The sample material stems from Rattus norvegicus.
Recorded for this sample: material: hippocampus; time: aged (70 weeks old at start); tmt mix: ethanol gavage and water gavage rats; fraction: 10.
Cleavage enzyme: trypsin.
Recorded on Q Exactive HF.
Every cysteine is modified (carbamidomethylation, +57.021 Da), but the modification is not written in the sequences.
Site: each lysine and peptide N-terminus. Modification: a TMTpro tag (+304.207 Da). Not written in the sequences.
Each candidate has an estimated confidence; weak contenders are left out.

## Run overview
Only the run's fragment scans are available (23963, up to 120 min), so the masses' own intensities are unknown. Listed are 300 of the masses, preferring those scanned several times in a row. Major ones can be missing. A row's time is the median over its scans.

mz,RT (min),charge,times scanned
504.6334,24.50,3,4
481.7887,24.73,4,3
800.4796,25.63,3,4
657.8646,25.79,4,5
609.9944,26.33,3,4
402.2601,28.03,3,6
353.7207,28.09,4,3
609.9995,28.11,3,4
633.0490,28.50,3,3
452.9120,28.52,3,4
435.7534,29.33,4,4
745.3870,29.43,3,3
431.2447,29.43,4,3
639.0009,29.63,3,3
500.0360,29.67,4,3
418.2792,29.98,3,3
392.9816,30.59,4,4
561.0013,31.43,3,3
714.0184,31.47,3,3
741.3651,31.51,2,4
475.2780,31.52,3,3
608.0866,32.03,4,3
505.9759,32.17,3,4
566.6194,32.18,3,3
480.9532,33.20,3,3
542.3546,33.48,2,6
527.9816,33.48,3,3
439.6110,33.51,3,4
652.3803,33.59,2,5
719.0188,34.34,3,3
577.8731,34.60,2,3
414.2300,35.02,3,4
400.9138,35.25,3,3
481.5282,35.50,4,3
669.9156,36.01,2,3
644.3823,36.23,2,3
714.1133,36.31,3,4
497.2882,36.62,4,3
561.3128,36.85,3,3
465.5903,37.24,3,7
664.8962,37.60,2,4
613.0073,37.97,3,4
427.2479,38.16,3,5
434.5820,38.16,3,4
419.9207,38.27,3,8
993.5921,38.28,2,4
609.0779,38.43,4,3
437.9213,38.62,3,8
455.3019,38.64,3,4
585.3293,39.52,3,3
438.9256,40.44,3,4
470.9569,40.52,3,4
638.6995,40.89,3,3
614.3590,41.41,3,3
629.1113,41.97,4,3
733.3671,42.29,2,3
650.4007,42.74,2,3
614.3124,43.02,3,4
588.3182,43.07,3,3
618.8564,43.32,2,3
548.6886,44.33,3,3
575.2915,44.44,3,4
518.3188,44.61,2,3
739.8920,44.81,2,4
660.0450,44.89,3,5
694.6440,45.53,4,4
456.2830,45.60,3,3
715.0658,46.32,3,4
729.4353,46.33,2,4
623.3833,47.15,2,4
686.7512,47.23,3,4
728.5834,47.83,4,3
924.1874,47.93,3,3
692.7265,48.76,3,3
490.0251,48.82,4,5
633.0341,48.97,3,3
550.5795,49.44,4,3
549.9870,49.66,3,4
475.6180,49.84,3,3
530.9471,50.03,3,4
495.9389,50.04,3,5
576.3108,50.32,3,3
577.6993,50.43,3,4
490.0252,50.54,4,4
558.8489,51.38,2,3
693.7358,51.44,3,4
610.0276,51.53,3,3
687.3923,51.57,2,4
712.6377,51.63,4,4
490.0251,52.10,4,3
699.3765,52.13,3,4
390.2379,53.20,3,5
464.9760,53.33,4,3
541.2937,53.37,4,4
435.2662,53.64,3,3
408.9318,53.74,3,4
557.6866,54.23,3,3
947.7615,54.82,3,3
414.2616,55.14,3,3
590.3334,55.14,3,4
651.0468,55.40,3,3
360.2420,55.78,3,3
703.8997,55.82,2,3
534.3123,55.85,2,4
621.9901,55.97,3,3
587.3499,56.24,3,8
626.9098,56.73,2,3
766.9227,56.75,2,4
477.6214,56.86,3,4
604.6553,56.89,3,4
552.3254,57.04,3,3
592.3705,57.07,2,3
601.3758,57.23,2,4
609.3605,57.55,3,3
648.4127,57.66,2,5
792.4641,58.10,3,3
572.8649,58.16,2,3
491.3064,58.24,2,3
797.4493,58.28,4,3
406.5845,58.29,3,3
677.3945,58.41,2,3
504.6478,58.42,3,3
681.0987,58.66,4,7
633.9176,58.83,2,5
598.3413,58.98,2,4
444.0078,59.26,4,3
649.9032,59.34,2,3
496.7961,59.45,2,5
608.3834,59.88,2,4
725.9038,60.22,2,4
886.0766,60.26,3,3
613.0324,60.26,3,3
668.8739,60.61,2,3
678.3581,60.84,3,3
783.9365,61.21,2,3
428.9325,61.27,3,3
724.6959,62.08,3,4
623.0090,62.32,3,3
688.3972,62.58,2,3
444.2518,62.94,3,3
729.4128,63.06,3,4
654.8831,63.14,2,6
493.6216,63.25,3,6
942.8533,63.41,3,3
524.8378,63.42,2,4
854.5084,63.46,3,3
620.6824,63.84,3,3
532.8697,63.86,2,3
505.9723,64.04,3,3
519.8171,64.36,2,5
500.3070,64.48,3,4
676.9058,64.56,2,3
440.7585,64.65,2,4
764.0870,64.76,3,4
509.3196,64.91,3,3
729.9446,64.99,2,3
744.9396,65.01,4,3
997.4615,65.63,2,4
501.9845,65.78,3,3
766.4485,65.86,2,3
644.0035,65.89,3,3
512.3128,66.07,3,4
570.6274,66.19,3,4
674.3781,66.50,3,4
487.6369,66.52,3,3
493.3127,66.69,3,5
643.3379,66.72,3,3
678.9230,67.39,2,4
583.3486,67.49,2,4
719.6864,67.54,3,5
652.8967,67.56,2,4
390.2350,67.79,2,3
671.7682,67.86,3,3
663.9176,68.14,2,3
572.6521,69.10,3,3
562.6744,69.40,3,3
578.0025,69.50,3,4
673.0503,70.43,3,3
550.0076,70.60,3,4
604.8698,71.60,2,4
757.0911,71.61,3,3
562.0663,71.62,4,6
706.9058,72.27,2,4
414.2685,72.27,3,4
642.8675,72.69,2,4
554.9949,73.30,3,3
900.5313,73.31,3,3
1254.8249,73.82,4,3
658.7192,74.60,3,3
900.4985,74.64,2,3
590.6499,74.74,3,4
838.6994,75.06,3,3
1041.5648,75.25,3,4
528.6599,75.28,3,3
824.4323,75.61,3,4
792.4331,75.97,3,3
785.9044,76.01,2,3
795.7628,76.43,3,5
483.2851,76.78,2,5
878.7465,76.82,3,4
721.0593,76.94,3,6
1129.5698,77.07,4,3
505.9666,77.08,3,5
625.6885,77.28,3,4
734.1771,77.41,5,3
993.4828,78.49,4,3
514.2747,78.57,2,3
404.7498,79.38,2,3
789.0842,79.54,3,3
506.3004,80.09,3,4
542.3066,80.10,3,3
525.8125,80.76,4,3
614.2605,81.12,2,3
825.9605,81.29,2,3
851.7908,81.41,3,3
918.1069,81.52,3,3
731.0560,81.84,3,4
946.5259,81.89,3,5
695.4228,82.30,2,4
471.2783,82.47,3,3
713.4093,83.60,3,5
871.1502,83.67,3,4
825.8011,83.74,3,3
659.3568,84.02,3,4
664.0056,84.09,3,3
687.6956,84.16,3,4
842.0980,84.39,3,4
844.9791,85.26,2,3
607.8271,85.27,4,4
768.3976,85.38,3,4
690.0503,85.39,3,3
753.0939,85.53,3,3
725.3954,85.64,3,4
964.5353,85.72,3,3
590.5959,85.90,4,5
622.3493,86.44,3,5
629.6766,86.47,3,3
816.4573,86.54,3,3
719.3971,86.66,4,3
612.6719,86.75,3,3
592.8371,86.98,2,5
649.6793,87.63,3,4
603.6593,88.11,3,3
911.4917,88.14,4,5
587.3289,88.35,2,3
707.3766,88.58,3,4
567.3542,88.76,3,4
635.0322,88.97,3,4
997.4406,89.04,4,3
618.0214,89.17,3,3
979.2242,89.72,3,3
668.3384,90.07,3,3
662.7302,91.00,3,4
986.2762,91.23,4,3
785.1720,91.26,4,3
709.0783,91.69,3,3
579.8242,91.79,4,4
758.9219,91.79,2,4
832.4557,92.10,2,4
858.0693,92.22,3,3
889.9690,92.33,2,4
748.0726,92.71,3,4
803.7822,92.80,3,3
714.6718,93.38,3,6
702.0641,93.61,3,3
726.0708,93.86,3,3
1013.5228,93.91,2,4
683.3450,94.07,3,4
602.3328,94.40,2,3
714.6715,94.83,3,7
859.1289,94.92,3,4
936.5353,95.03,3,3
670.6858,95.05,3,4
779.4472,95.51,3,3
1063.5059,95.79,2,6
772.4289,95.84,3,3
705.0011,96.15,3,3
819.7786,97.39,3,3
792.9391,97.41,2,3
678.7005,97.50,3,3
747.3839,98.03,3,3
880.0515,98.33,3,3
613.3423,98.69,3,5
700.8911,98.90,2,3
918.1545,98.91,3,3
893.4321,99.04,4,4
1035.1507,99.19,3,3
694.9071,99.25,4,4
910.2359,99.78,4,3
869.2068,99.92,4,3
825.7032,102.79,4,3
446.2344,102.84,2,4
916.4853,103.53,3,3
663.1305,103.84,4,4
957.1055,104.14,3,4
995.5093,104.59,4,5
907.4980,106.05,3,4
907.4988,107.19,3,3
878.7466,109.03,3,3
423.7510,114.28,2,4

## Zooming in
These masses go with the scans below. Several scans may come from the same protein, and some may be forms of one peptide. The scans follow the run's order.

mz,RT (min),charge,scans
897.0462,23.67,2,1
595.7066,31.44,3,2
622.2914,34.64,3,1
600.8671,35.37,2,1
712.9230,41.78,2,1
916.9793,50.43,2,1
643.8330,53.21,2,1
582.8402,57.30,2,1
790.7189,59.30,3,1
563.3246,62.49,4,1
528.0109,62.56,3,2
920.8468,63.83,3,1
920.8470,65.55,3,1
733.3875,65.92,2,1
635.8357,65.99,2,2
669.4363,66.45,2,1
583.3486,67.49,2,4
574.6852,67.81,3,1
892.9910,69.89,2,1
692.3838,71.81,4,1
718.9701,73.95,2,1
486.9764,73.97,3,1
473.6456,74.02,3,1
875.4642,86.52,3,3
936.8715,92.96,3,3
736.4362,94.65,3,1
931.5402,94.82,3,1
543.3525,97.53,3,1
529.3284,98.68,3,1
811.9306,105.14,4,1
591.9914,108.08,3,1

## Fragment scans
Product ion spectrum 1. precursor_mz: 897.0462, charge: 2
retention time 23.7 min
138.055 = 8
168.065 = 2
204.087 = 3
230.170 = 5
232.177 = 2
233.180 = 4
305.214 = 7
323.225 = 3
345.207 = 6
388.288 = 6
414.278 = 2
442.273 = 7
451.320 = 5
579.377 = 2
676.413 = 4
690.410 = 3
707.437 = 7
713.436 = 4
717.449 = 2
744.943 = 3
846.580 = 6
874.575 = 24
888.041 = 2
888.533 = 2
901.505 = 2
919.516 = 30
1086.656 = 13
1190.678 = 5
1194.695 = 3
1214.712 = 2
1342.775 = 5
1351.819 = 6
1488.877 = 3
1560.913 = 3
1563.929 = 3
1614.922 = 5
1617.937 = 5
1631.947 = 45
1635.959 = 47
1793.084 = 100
Best match: HKPDQQK
Probability correct: 0.98
Source protein: Transketolase (Tkt, P50137)
Peaks accounted for: cleaved tag (305.214), a1 (414.278), b1 (442.273), y1 (451.320), y2 (579.377), y6(2+) (676.413), y3-NH3 (690.410), y3 (707.437), a2 (846.580), b2 (874.575), p-H2O(2+) (888.041), p-NH3(2+) (888.533), y5-H2O (901.505), y5 (919.516), b4 (1086.656), b5 (1214.712), b6 (1342.775), y6 (1351.819), p (1793.084)

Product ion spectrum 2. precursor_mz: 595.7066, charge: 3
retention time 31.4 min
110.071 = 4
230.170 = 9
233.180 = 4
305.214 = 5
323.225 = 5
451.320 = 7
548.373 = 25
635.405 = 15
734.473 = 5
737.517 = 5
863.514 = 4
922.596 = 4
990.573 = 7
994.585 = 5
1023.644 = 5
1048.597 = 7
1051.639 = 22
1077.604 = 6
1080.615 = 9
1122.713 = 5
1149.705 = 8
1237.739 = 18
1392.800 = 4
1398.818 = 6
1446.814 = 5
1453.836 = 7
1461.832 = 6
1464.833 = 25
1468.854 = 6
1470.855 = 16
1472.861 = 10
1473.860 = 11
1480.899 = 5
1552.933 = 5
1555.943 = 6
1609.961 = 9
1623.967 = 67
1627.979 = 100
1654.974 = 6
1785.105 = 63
Best match: KGQEVSPK
Probability correct: 0.99
Source protein: Ubiquitin carboxyl-terminal hydrolase isozyme L1 (Uchl1, Q00981)
Peaks accounted for: cleaved tag (305.214), y1 (451.320), y2 (548.373), y3 (635.405), y4 (734.473), b1 (737.517), y5 (863.514), b3 (922.596), a4 (1023.644), y7 (1048.597), b4 (1051.639), b6 (1237.739), p (1785.105)

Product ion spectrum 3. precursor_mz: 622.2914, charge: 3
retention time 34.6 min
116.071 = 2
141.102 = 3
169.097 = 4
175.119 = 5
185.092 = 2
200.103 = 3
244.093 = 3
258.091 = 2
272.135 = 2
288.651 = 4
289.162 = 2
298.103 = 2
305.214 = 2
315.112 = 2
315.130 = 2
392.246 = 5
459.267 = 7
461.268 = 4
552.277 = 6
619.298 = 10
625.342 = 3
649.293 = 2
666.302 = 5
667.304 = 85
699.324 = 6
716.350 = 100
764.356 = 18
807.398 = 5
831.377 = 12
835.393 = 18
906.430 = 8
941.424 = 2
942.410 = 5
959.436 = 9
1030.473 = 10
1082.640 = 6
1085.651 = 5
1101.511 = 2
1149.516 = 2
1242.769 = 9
Best match: SCDPAAQDPCGLNR
Probability correct: 0.99
Source protein: Exportin-5 (Xpo5, A0A8I6AKL8)
Peaks accounted for: PA-CO internal (141.102), PA internal (169.097), y1 (175.119), AQ internal (200.103), QD internal (244.093), PC internal (258.091), y2-NH3 (272.135), y2 (289.162), cleaved tag (305.214), PCG internal (315.112), AQD internal (315.130), b1 (392.246), y4 (459.267), b2 (552.277), y5 (619.298), b3-H2O (649.293), b3 (667.304), y6-NH3 (699.324), y6 (716.350), b4 (764.356), a5 (807.398), y7 (831.377), b5 (835.393), b6 (906.430), y8-H2O (941.424), y8-NH3 (942.410), y8 (959.436), y9 (1030.473), y10 (1101.511), b8 (1149.516)

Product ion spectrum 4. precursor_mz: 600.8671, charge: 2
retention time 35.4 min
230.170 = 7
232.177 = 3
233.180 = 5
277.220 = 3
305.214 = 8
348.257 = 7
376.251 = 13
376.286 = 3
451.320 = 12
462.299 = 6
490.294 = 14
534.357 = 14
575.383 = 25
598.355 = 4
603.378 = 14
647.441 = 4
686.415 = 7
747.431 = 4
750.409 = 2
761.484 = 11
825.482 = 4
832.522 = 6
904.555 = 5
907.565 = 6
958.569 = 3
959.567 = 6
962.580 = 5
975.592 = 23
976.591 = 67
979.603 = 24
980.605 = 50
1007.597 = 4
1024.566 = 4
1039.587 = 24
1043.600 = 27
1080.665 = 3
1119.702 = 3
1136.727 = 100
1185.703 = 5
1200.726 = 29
Best match: no confident match

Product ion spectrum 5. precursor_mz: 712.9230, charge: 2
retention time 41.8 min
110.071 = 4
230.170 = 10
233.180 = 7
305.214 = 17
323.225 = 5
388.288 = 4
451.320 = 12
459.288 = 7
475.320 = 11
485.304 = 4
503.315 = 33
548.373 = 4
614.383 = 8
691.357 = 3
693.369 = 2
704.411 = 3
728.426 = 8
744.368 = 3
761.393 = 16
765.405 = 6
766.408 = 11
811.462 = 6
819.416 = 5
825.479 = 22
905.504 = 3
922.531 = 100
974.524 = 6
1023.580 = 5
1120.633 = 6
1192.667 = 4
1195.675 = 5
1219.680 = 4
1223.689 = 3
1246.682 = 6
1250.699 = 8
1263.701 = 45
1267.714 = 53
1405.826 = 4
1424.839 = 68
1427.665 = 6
Best match: PTPPNYK
Probability correct: 0.99
Source protein: Transketolase (Tkt, P50137)
Peaks accounted for: cleaved tag (305.214), y1 (451.320), a2 (475.320), b2-H2O (485.304), b2 (503.315), y2 (614.383), p-NH3(2+) (704.411), y3 (728.426), b5 (811.462), y4 (825.479), y5-NH3 (905.504), y5 (922.531), b6 (974.524), y6 (1023.580), p (1424.839)

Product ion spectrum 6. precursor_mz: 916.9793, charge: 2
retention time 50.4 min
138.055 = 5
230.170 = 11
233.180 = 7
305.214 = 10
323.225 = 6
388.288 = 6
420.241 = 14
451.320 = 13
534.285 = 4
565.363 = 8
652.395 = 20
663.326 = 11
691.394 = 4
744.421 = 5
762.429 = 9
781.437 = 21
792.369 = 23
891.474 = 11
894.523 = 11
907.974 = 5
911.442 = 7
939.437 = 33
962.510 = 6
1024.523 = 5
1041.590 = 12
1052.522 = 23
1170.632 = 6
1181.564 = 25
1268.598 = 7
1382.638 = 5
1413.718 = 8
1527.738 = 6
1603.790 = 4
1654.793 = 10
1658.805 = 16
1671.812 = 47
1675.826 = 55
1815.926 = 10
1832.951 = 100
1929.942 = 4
Best match: DNEEFIESNK
Probability correct: 0.99
Source protein: Ceruloplasmin (Cp, P13635)
Peaks accounted for: cleaved tag (305.214), b1 (420.241), y1 (451.320), b2 (534.285), y2 (565.363), y3 (652.395), b3 (663.326), y4 (781.437), b4 (792.369), y5 (894.523), p-H2O(2+) (907.974), a5 (911.442), b5 (939.437), a6 (1024.523), y6 (1041.590), b6 (1052.522), y7 (1170.632), b7 (1181.564), b8 (1268.598), b9 (1382.638), y9 (1413.718), p (1832.951)

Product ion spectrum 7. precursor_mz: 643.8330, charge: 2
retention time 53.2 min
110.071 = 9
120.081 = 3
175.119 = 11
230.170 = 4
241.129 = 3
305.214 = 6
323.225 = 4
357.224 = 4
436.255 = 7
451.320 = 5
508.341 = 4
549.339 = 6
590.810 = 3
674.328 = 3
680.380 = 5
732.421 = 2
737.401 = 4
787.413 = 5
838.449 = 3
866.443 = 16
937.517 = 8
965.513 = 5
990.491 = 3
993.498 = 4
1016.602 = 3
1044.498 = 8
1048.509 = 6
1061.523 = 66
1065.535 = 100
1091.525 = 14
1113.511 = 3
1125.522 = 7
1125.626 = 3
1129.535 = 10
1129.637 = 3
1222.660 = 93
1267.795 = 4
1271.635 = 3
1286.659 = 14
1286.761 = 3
Best match: MLMGEVM(+15.99)R
Probability correct: 0.90
Source protein: V-type proton ATPase subunit D (Atp6v1d, A0A8I6A161)
Peaks accounted for: y1 (175.119), cleaved tag (305.214), y3-CH4SO (357.224), b1 (436.255), b2 (549.339), y6-CH4SO (674.328), b3 (680.380), b4 (737.401), y7-CH4SO (787.413), a5 (838.449), b5 (866.443), a6 (937.517), b6 (965.513), p (1286.659)

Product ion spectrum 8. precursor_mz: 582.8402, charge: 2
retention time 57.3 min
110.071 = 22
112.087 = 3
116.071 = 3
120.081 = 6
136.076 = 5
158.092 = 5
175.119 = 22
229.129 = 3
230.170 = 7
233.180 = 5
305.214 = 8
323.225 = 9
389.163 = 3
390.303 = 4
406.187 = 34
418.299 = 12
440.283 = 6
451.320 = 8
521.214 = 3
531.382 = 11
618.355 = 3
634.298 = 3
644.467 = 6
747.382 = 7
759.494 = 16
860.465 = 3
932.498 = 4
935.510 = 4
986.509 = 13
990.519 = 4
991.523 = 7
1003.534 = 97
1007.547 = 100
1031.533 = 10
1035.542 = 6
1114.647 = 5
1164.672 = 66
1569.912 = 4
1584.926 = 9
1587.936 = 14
Best match: LILDCAR
Probability correct: 0.95
Source protein: Transketolase (Tkt, P50137)
Peaks accounted for: imm(R-NH3) (112.087), y1-NH3 (158.092), y1 (175.119), y2-NH3 (229.129), cleaved tag (305.214), y3-NH3 (389.163), a1 (390.303), y3 (406.187), b1 (418.299), y4 (521.214), b2 (531.382), y5 (634.298), b3 (644.467), y6 (747.382), b4 (759.494), p (1164.672)

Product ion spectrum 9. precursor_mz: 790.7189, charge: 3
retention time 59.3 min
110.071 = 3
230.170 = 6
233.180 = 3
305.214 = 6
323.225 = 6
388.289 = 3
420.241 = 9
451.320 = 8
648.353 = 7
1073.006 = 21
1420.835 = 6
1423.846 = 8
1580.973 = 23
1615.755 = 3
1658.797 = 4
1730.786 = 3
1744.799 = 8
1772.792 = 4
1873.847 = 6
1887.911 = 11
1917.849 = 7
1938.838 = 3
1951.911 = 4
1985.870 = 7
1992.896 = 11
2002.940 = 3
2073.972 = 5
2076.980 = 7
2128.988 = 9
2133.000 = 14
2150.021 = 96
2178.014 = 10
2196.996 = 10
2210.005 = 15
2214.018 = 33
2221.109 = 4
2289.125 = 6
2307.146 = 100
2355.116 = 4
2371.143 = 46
Best match: DVEMGNSVIEENEM(+15.99)K + a sodium ion in place of a proton (+21.982 Da) (site open)
Probability correct: 0.20
Other candidates: DVEM(+15.99)GNSVIEENEMK and a sodium ion in place of a proton (+21.982 Da), position not fixed by the fragments (confidence 0.10)
Source protein: Excitatory amino acid transporter 1 (Slc1a3, P24942), if the peptide is right
Fragments explained for the first candidate: cleaved tag (305.214), b1 (420.241), y1 (451.320), b3 (648.353), y12-CH4SO (1658.797), a13 (1744.799), b13 (1772.792)

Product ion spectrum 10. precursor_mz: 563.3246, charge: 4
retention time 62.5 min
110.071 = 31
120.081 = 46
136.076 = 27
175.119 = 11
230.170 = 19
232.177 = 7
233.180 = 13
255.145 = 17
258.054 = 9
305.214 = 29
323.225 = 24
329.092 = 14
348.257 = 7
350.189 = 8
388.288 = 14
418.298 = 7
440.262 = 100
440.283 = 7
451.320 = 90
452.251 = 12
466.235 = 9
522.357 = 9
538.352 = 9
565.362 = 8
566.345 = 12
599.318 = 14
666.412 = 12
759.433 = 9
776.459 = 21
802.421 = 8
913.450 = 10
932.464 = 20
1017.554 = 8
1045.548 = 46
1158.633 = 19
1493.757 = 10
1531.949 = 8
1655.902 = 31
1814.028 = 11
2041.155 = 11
Best match: VCHTELLLSQVSQK
Probability correct: 0.90
Source protein: Hamartin (Tsc1, Q9Z136)
Peaks accounted for: imm(H) (110.071), cleaved tag (305.214), y1 (451.320), b5(2+) (466.235), y3 (666.412), b4 (802.421), b5-H2O (913.450)

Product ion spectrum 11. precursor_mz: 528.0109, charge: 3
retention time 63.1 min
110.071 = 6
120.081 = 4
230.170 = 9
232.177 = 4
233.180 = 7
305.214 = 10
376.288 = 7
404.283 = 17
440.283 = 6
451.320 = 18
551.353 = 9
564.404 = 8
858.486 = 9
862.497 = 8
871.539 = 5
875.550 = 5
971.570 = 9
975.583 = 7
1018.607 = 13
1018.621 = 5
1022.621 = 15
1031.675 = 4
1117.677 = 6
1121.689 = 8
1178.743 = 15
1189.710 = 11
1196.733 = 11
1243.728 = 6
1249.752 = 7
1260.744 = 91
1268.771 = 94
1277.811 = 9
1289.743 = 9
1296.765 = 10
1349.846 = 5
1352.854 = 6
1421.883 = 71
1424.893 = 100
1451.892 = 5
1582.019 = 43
Best match: unassigned

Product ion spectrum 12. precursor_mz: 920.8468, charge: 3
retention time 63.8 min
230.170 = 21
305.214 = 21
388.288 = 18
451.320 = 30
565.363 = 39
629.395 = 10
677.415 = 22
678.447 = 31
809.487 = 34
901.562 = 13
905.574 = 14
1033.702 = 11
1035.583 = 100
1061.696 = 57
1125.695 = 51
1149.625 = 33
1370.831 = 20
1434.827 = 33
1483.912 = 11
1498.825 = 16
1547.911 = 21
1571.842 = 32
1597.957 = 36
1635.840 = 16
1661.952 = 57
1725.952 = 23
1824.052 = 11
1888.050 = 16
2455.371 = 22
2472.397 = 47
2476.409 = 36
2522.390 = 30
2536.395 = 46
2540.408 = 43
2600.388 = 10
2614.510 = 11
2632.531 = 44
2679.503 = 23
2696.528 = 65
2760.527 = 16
Best match: M(+15.99)QLKPM(+15.99)EINPEMLNK
Probability correct: 0.99
Source protein: Ubiquitin carboxyl-terminal hydrolase isozyme L1 (Uchl1, Q00981)
Peaks accounted for: cleaved tag (305.214), y1 (451.320), y2 (565.363), b3-CH4SO (629.395), y3 (678.447), y4 (809.487), y6 (1035.583), b4-CH4SO (1061.696), b4 (1125.695), y7 (1149.625), b7-CH4SO (1434.827), b7 (1498.825), b8-CH4SO (1547.911), y11-CH4SO (1571.842), y11 (1635.840), b9-CH4SO (1661.952), b9 (1725.952), b11-CH4SO (1888.050), p (2760.527)

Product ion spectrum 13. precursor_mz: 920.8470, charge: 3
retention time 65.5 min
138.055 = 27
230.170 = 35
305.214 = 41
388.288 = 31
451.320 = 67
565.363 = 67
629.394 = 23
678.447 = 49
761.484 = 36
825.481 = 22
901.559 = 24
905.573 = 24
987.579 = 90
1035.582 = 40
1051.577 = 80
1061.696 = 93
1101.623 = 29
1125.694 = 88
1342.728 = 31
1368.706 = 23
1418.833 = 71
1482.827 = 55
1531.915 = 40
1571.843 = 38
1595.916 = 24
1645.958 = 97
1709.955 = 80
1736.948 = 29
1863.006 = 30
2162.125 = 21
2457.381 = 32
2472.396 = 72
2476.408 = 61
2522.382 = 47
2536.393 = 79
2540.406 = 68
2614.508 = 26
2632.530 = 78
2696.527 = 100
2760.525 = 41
The same precursor as scan 12, but 2 min later. A modification may sit on another residue here, which would move the fragments between the two sites. Recurring here: that scan's b4, y1, y2 and y3.
Best match: M(+15.99)QLKPMEINPEM(+15.99)LNK
Probability correct: 0.95
Source protein: Ubiquitin carboxyl-terminal hydrolase isozyme L1 (Uchl1, Q00981)
Peaks accounted for: cleaved tag (305.214), y1 (451.320), y2 (565.363), b3-CH4SO (629.394), y3 (678.447), y4-CH4SO (761.484), y4 (825.481), y6-CH4SO (987.579), y6 (1051.577), b4-CH4SO (1061.696), y7-CH4SO (1101.623), b4 (1125.694), b7-CH4SO (1418.833), b7 (1482.827), b8-CH4SO (1531.915), y11-CH4SO (1571.843), b8 (1595.916), b9-CH4SO (1645.958), b9 (1709.955), p (2760.525)

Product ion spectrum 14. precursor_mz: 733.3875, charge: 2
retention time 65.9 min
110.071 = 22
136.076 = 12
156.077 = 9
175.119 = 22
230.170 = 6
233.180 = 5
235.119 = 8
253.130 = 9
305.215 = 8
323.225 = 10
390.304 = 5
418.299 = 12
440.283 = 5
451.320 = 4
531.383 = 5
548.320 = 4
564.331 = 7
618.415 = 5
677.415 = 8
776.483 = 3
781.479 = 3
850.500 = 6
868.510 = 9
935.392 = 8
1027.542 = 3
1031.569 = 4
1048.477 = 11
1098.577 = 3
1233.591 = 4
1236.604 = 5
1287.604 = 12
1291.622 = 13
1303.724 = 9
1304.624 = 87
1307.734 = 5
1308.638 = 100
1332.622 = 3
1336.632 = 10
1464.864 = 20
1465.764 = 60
Best match: LISYSYMER
Probability correct: 0.99
Source protein: Epoxide hydrolase 1 (Ephx1, P07687)
Peaks accounted for: imm(Y) (136.076), y1 (175.119), cleaved tag (305.215), a1 (390.304), b1 (418.299), b2 (531.383), b3 (618.415), b4 (781.479), b5-H2O (850.500), b5 (868.510), y7 (935.392), b6 (1031.569), y8 (1048.477), p (1465.764)

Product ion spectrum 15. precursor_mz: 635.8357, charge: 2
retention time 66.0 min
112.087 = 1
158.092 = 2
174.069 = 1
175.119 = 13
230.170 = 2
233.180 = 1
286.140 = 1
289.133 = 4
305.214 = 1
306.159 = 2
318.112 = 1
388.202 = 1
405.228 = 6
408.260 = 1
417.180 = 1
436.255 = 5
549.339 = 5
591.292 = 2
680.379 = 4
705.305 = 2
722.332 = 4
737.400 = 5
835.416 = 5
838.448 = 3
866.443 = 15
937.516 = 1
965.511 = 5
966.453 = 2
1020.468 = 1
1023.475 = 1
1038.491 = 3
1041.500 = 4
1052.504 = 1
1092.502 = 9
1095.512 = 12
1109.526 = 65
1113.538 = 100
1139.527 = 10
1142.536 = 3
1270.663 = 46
Relative to scan 7, the neutral mass is about 15.99 Da lighter. Shared peaks include scan 7's b1, b2, b3, b4, b5, b6 and y1.
Best match: MLMGEVMR
Probability correct: 0.99
Source protein: V-type proton ATPase subunit D (Atp6v1d, A0A8I6A161)
Peaks accounted for: imm(R-NH3) (112.087), y1-NH3 (158.092), y1 (175.119), GEV internal (286.140), y2-NH3 (289.133), cleaved tag (305.214), y2 (306.159), MGE internal (318.112), y3-NH3 (388.202), y3 (405.228), a1 (408.260), MGEV internal (417.180), b1 (436.255), b2 (549.339), y5 (591.292), b3 (680.379), y6-NH3 (705.305), y6 (722.332), b4 (737.400), y7 (835.416), a5 (838.448), b5 (866.443), a6 (937.516), b6 (965.511), p (1270.663)

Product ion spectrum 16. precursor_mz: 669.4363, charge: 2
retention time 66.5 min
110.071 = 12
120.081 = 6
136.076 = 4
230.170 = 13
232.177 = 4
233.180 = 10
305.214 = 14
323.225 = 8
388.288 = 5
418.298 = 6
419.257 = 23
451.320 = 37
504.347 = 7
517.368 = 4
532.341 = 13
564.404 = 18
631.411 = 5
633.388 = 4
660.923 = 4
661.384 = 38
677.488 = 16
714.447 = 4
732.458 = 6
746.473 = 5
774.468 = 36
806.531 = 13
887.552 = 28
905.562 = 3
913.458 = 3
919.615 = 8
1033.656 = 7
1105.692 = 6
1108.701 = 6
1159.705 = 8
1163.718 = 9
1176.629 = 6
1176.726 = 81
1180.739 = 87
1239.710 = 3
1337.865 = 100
Best match: GGLELIK
Probability correct: 0.99
Source protein: Carboxyl-terminal PDZ ligand of neuronal nitric oxide synthase protein (Nos1ap, O54960)
Peaks accounted for: cleaved tag (305.214), b2 (419.257), y1 (451.320), a3 (504.347), b3 (532.341), y2 (564.404), a4 (633.388), p-NH3(2+) (660.923), b4 (661.384), y3 (677.488), a5 (746.473), b5 (774.468), y4 (806.531), b6 (887.552), y5 (919.615), p (1337.865)

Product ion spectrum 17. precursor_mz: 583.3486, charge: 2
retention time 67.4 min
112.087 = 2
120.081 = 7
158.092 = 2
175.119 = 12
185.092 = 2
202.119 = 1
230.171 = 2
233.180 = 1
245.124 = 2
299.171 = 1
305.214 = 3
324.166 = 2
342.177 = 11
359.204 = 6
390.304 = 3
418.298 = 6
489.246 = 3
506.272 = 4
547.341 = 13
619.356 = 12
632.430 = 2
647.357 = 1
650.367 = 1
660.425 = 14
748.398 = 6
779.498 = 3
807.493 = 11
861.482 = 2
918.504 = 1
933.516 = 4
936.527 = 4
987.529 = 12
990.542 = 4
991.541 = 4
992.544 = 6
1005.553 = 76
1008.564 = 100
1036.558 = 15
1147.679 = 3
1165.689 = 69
Best match: IEIFPSR
Probability correct: 0.99
Source protein: V-type proton ATPase subunit D (Atp6v1d, A0A8I6A161)
Peaks accounted for: imm(R-NH3) (112.087), imm(F) (120.081), y1-NH3 (158.092), y1 (175.119), y2-NH3 (245.124), cleaved tag (305.214), y3-NH3 (342.177), y3 (359.204), a1 (390.304), b1 (418.298), y4-NH3 (489.246), y4 (506.272), b2 (547.341), y5 (619.356), a3 (632.430), b3 (660.425), y6 (748.398), a4 (779.498), b4 (807.493), p (1165.689)

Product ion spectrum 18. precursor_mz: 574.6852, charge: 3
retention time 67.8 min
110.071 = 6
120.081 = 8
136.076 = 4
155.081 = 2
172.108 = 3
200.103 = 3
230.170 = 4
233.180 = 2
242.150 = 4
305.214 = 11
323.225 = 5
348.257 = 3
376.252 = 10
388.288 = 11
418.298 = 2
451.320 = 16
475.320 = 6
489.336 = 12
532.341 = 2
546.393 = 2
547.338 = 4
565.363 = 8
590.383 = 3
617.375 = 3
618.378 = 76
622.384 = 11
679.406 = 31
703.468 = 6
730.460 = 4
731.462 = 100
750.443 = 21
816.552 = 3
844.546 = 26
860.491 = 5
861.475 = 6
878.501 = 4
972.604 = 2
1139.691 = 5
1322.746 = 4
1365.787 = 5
Best match: AIELIQAGGNK
Probability correct: 0.99
Source protein: Membrane-associated guanylate kinase, WW and PDZ domain-containing protein 3 (Magi3, Q9JK71)
Peaks accounted for: QA-CO internal (172.108), QA internal (200.103), IQ internal (242.150), cleaved tag (305.214), a1 (348.257), b1 (376.252), y1 (451.320), b2 (489.336), y2 (565.363), a3 (590.383), b3 (618.378), y3 (622.384), y4 (679.406), a4 (703.468), b4 (731.462), y5 (750.443), a5 (816.552), b5 (844.546), y6-NH3 (861.475), y6 (878.501), b6 (972.604)

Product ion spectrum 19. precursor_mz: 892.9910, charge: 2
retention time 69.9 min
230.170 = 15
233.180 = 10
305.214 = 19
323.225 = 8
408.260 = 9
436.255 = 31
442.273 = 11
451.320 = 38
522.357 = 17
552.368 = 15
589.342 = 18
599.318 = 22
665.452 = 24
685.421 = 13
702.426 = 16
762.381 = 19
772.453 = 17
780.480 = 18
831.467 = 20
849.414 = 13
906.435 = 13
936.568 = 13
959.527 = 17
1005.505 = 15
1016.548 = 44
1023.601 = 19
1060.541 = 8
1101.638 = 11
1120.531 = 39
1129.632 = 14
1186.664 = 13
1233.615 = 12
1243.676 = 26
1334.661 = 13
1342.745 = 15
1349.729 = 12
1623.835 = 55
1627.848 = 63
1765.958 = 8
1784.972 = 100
Best match: MYYSGVDLTK
Probability correct: 0.99
Source protein: Ceruloplasmin (Cp, P13635)
Peaks accounted for: cleaved tag (305.214), a1 (408.260), b1 (436.255), y1 (451.320), y2 (552.368), b2 (599.318), y3 (665.452), b3 (762.381), y4 (780.480), b4 (849.414), b5 (906.435), y6 (936.568), b6 (1005.505), y7 (1023.601), b7 (1120.531), y8 (1186.664), b8 (1233.615), b9 (1334.661), y9 (1349.729), p (1784.972)

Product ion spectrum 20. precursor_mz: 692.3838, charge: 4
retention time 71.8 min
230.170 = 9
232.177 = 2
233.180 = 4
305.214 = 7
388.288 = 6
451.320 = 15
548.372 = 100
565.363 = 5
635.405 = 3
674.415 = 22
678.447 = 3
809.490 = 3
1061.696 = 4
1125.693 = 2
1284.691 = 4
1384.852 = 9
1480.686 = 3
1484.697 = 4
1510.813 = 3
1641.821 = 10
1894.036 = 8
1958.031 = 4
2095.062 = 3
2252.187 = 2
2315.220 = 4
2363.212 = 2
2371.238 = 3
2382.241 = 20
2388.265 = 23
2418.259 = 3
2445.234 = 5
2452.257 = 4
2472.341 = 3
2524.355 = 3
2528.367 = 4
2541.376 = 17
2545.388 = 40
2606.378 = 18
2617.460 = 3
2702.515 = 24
Best match: M(+15.99)QLKPMEINPEMLNK, carrying a sodium ion in place of a proton (+21.982 Da) at an undetermined site
Probability correct: 0.40
Source protein: Ubiquitin carboxyl-terminal hydrolase isozyme L1 (Uchl1, Q00981), if the peptide is right
Peaks accounted for: cleaved tag (305.214), y1 (451.320), y2 (565.363), y3 (678.447), y4 (809.490), b4-CH4SO (1061.696), b4 (1125.693), y11 (1641.821), b11-CH4SO (1894.036), b11 (1958.031)

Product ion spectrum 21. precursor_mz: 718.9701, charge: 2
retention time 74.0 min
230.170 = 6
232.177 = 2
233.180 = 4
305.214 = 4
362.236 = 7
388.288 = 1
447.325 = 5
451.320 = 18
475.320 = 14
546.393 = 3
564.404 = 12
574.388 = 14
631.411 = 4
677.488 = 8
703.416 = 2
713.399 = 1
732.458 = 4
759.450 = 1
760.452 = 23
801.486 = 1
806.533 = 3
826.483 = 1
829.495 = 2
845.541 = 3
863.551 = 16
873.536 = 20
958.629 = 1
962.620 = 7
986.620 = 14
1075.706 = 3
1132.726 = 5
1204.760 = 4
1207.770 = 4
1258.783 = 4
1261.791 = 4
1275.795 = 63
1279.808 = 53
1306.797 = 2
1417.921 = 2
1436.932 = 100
Best match: GLVGEIIK
Probability correct: 0.99
Source protein: Nucleoside diphosphate kinase B (Nme2, P19804) (or a close relative)
Peaks accounted for: cleaved tag (305.214), b1 (362.236), a2 (447.325), y1 (451.320), b2 (475.320), a3 (546.393), y2 (564.404), b3 (574.388), b4 (631.411), y3 (677.488), a5 (732.458), b5 (760.452), y4 (806.533), y5-H2O (845.541), y5 (863.551), b6 (873.536), a7 (958.629), y6 (962.620), b7 (986.620), y7 (1075.706), p (1436.932)

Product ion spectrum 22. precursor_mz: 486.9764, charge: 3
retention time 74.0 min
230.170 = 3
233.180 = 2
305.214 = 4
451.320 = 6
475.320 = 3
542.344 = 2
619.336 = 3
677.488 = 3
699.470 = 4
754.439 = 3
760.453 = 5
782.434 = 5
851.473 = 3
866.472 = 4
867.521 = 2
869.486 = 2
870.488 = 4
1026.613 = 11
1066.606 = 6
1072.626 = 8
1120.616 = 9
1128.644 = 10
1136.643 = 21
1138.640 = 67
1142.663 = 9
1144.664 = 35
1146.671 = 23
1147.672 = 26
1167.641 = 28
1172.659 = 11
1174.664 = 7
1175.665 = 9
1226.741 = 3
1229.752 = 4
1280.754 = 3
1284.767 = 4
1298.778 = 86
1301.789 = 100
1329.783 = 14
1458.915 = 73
Best match: no peptide assigned

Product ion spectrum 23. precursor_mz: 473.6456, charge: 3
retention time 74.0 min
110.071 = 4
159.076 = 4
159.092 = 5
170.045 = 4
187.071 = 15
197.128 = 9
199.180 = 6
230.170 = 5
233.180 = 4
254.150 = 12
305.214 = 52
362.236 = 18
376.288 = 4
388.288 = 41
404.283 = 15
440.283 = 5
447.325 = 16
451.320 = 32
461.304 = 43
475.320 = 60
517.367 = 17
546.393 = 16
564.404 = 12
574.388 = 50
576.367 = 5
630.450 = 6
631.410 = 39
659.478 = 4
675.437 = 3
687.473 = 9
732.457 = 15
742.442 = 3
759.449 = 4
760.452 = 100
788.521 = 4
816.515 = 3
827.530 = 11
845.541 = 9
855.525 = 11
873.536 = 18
Best match: no reliable match

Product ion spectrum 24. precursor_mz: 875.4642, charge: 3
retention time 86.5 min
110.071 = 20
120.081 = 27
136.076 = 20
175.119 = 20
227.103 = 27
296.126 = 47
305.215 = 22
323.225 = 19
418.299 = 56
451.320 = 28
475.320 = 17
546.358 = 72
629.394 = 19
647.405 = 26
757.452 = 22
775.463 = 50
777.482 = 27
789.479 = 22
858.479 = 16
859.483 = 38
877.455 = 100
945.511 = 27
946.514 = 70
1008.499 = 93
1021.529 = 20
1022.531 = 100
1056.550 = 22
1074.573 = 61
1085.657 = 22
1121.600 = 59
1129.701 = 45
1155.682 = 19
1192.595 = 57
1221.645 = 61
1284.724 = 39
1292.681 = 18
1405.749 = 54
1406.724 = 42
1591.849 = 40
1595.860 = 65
Best match: IQTQMDVVNAFQSGGSIQGALR
Probability correct: 0.90
Source protein: Calcium-transporting ATPase (Atp2b1, A6IG74)
Peaks accounted for: imm(F) (120.081), y1 (175.119), cleaved tag (305.215), b1 (418.299), b2 (546.358), b3-H2O (629.394), b3 (647.405), b4-H2O (757.452), b4 (775.463), y9 (858.479), y10 (945.511), b6 (1021.529), y11-NH3 (1056.550)

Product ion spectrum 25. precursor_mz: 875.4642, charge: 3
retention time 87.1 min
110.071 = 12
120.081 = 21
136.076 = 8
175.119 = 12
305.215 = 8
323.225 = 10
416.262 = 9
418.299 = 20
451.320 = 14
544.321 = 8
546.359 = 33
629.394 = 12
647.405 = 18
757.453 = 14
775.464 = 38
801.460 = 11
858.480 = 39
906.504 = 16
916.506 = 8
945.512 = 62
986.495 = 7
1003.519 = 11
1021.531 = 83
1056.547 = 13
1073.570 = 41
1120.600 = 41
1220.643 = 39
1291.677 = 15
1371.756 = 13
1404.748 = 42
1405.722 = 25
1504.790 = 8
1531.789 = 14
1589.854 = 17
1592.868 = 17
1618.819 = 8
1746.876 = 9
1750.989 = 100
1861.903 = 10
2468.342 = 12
The same precursor as scan 24. Recurring here: that scan's b1, b2, b3, b4, b6, y1, y9 and y10.
Best match: IQTQMDVVNAFQSGGSIQGALR
Probability correct: 0.99
Source protein: Calcium-transporting ATPase (Atp2b1, A6IG74)
Peaks accounted for: imm(F) (120.081), y1 (175.119), cleaved tag (305.215), y4 (416.262), b1 (418.299), y5 (544.321), b2 (546.359), b3-H2O (629.394), b3 (647.405), b4-H2O (757.453), b4 (775.464), y8 (801.460), y9 (858.480), b5 (906.504), y10 (945.512), b6-H2O (1003.519), b6 (1021.531), y11-NH3 (1056.547), y11 (1073.570), b7 (1120.600), y12 (1220.643), y13 (1291.677), b10 (1404.748), y14 (1405.722), y15 (1504.790)

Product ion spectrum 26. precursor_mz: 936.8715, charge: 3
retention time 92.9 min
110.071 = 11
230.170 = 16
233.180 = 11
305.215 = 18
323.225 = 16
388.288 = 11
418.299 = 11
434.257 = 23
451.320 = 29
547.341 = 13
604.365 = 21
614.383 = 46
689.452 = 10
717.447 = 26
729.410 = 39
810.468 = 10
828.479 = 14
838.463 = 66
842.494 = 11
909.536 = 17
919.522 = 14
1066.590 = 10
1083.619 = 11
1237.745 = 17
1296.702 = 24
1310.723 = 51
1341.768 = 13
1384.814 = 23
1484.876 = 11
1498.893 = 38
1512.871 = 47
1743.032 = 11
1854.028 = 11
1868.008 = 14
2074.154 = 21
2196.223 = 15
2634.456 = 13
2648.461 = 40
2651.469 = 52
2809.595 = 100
Best match: EIGLW(+15.99)FKPEELIDYK
Probability correct: 0.90
Source protein: Nucleoside diphosphate kinase B (Nme2, P19804)
Peaks accounted for: cleaved tag (305.215), b1 (434.257), y1 (451.320), b2 (547.341), b3 (604.365), y2 (614.383), a4 (689.452), b4 (717.447), y3 (729.410), y4 (842.494), b5 (919.522), b6 (1066.590), y8 (1310.723), b7 (1498.893), y9 (1743.032), b10 (1854.028), y11-H2O (2074.154)

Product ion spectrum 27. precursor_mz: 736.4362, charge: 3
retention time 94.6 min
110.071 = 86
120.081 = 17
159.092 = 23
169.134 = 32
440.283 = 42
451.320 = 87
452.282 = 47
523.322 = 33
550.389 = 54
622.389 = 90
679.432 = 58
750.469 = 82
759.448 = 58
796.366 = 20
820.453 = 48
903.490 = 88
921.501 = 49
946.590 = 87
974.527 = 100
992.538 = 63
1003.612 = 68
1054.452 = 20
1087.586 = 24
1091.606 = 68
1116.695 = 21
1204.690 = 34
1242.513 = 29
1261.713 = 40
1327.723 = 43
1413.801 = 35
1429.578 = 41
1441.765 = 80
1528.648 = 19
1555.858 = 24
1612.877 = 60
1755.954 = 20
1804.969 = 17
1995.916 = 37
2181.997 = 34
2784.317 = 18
Best match: FPN(+0.98)GVTAVLGPVAEVK
Probability correct: 0.95
Source protein: Cdc42 effector protein 1 (Cdc42ep1, A1A5P0)
Peaks accounted for: imm(F) (120.081), y1 (451.320), b1 (452.282), y2 (550.389), y3 (679.432), y4 (750.469), b5 (820.453), b6-H2O (903.490), b6 (921.501), y6 (946.590), b7-H2O (974.527), b7 (992.538), y7 (1003.612), b8 (1091.606), y8 (1116.695), b9 (1204.690), b10 (1261.713)

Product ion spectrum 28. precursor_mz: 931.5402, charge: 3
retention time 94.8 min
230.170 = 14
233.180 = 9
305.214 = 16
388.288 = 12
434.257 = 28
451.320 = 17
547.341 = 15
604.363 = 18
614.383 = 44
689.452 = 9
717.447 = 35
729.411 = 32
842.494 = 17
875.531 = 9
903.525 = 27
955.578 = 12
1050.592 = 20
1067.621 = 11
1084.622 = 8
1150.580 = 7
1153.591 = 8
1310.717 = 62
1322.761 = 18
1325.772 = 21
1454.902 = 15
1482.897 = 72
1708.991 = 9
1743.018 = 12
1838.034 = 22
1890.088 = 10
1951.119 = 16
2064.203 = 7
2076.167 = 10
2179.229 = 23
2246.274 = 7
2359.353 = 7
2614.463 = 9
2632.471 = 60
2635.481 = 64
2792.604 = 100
Compared with scan 26, this peptide measures about 15.99 Da lighter. Recurring here: scan 26's b3, b4, y1, y2, y3, y4, y8 and y9. Moved by the same mass: that scan's b5 to 903.525, b6 to 1050.592, b7 to 1482.897, b10 to 1838.034.
Best match: EIGLWFKPEELIDYK
Probability correct: 0.99
Source protein: Nucleoside diphosphate kinase B (Nme2, P19804)
Peaks accounted for: cleaved tag (305.214), b1 (434.257), y1 (451.320), b2 (547.341), b3 (604.363), y2 (614.383), a4 (689.452), b4 (717.447), y3 (729.411), y4 (842.494), a5 (875.531), b5 (903.525), y5 (955.578), b6 (1050.592), y6 (1084.622), y8 (1310.717), a7 (1454.902), b7 (1482.897), b9 (1708.991), y9 (1743.018), b10 (1838.034), y10 (1890.088), b11 (1951.119), b12 (2064.203), y11 (2076.167), b13 (2179.229), y13 (2246.274), y14 (2359.353), p (2792.604)

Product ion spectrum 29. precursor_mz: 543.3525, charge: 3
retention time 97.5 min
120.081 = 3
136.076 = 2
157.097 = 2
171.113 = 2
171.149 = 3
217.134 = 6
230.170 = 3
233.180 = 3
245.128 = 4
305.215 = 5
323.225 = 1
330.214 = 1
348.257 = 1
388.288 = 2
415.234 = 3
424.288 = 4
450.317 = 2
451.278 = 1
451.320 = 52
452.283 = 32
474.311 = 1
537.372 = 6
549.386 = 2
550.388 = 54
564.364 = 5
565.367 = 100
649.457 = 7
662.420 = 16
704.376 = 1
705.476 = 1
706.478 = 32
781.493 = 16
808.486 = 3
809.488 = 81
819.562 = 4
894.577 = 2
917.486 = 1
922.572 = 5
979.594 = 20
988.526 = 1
Best match: FIPFIGVVK
Probability correct: 0.99
Source protein: Phosphofurin acidic cluster sorting protein 1 (Pacs1, O88588)
Peaks accounted for: imm(F) (120.081), GV internal (157.097), IG internal (171.113), PF-CO internal (217.134), PF internal (245.128), cleaved tag (305.215), PFIG internal (415.234), a1 (424.288), y1 (451.320), b1 (452.283), a2 (537.372), y2 (550.388), b2 (565.367), y3 (649.457), b3 (662.420), y4 (706.478), a4 (781.493), b4 (809.488), y5 (819.562), a5 (894.577), b5 (922.572), b6 (979.594)

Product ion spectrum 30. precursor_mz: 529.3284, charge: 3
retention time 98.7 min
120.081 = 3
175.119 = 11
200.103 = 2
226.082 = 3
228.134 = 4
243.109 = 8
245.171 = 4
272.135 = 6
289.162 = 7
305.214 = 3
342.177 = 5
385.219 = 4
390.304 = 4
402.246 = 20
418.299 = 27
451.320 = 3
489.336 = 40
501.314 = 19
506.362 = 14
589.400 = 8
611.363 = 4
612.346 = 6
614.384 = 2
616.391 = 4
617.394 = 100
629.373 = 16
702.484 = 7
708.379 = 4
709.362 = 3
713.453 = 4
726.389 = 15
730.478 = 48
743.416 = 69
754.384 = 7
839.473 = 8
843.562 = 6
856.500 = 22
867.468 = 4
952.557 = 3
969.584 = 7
Best match: LAQLLNQVLNR
Probability correct: 0.99
Source protein: E3 ubiquitin-protein ligase RNF123 (Rnf123, D3ZXK7)
Peaks accounted for: y1 (175.119), AQ internal (200.103), LN internal (228.134), NQ internal (243.109), y2-NH3 (272.135), y2 (289.162), cleaved tag (305.214), NQV internal (342.177), y3-NH3 (385.219), a1 (390.304), y3 (402.246), b1 (418.299), b2 (489.336), y4 (501.314), a3 (589.400), y5-NH3 (612.346), b3 (617.394), y5 (629.373), a4 (702.484), b4-NH3 (713.453), y6-NH3 (726.389), b4 (730.478), y6 (743.416), y7-NH3 (839.473), b5 (843.562), y7 (856.500), y8-NH3 (952.557), y8 (969.584)

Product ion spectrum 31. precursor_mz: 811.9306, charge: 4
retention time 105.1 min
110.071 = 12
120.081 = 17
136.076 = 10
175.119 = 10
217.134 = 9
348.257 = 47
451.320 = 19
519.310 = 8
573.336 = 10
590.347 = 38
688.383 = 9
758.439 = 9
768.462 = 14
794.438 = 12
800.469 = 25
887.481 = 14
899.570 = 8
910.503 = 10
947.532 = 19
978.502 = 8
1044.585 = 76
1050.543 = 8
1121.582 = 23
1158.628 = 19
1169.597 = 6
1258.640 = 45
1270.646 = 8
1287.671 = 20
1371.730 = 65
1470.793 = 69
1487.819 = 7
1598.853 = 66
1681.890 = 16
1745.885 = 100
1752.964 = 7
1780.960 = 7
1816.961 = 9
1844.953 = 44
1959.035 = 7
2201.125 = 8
Best match: LGDPAEYAHLVQM(+15.99)VIENPFLNGEVIR
Probability correct: 0.99
Source protein: 3-hydroxyacyl-CoA dehydrogenase type-2 (Hsd17b10, O70351)
Peaks accounted for: imm(H) (110.071), imm(F) (120.081), imm(Y) (136.076), y1 (175.119), y5 (573.336), b3 (590.347), b5 (758.439), y7 (800.469), b6 (887.481), y8 (947.532), y9 (1044.585), b7 (1050.543), b8 (1121.582), y10 (1158.628), b9 (1258.640), y11-NH3 (1270.646), y11 (1287.671), b10 (1371.730), b11 (1470.793), b12 (1598.853), b13-CH4SO (1681.890), b13 (1745.885), b14-CH4SO (1780.960), a14 (1816.961), b14 (1844.953), b17 (2201.125)

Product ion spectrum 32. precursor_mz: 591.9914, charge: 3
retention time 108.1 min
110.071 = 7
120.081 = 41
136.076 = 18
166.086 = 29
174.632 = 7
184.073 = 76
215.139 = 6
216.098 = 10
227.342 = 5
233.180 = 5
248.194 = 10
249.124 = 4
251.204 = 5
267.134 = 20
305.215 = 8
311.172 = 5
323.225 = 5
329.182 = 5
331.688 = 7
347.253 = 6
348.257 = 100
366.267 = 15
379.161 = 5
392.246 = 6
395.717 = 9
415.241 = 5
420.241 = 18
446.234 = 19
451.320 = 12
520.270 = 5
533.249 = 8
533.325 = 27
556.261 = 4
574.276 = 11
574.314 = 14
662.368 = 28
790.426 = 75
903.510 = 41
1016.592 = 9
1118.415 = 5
Best match: DLEQILSQYITF
Probability correct: 0.99
Source protein: Uridine-cytidine kinase 2 (Uck2, Q9QYG8)
Peaks accounted for: imm(F) (120.081), imm(Y) (136.076), y1 (166.086), IT internal (215.139), SQ internal (216.098), y2-H2O (249.124), y2 (267.134), cleaved tag (305.215), LSQ-H2O internal (311.172), LSQ internal (329.182), SQY internal (379.161), a1 (392.246), b1 (420.241), b2 (533.325), b3 (662.368), b4 (790.426), b5 (903.510), b6 (1016.592)

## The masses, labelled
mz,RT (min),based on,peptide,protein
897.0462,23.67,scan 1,HKPDQQK,Tkt
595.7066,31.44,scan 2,KGQEVSPK,Uchl1
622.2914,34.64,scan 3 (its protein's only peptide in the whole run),SCDPAAQDPCGLNR,Xpo5 (rests on one peptide)
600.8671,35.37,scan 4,not assigned,-
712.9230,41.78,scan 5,PTPPNYK,Tkt
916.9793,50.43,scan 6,DNEEFIESNK,Cp
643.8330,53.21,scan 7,MLMGEVM(+15.99)R,Atp6v1d
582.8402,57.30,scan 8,LILDCAR,Tkt
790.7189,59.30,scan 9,DVEMGNSVIEENEM(+15.99)K with a sodium ion in place of a proton (+21.982 Da); the site is not settled (only a guess),"Slc1a3, if the peptide is right"
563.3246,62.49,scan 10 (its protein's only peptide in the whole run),VCHTELLLSQVSQK,Tsc1 (rests on one peptide)
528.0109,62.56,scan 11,not assigned,-
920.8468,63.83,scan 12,M(+15.99)QLKPM(+15.99)EINPEMLNK,Uchl1
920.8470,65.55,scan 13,M(+15.99)QLKPMEINPEM(+15.99)LNK,Uchl1
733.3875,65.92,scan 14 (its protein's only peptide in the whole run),LISYSYMER,Ephx1 (rests on one peptide)
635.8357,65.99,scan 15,MLMGEVMR,Atp6v1d
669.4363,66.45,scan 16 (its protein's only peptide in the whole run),GGLELIK,Nos1ap (rests on one peptide)
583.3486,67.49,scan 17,IEIFPSR,Atp6v1d
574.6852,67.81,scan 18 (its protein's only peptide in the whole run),AIELIQAGGNK,Magi3 (rests on one peptide)
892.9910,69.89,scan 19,MYYSGVDLTK,Cp
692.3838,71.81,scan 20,M(+15.99)QLKPMEINPEMLNK + a sodium ion in place of a proton (+21.982 Da) (site open) (only a guess),"Uchl1, if the peptide is right"
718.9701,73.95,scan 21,GLVGEIIK,Nme2 (or a close relative)
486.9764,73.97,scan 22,not assigned,-
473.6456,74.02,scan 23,not assigned,-
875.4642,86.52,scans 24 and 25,IQTQMDVVNAFQSGGSIQGALR,Atp2b1
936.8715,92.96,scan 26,EIGLW(+15.99)FKPEELIDYK,Nme2
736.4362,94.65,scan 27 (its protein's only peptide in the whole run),FPN(+0.98)GVTAVLGPVAEVK,Cdc42ep1 (rests on one peptide)
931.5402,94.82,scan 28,EIGLWFKPEELIDYK,Nme2
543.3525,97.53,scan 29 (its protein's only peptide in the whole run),FIPFIGVVK,Pacs1 (rests on one peptide)
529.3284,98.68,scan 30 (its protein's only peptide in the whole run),LAQLLNQVLNR,Rnf123 (rests on one peptide)
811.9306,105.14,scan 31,LGDPAEYAHLVQM(+15.99)VIENPFLNGEVIR,Hsd17b10
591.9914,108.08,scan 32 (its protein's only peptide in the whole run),DLEQILSQYITF,Uck2 (rests on one peptide)

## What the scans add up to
- Scans 1, 5 and 8: 3 peptides of Transketolase (Tkt, P50137). These scans cover residues 5-11, 304-310 and 544-550 of its 623 residues.
- Scans 2, 12 and 13: 2 peptides of Ubiquitin carboxyl-terminal hydrolase isozyme L1 (Uchl1, Q00981). These scans cover residues 1-15 and 71-78 of its 223 residues. Scan 20 may belong here too.
- Scans 6 and 19: 2 peptides of Ceruloplasmin (Cp, P13635). These scans cover residues 532-541 and 942-951 of its 1059 residues.
- Scans 7, 15 and 17: 2 peptides of V-type proton ATPase subunit D (Atp6v1d, A0A8I6A161). These scans cover residues 7-13 and 56-63 of its 247 residues.
- Scans 21, 26 and 28: 2 peptides of Nucleoside diphosphate kinase B (Nme2, P19804). These scans cover residues 19-26 and 129-143 of its 152 residues. 1 of the peptides could also come from a close relative.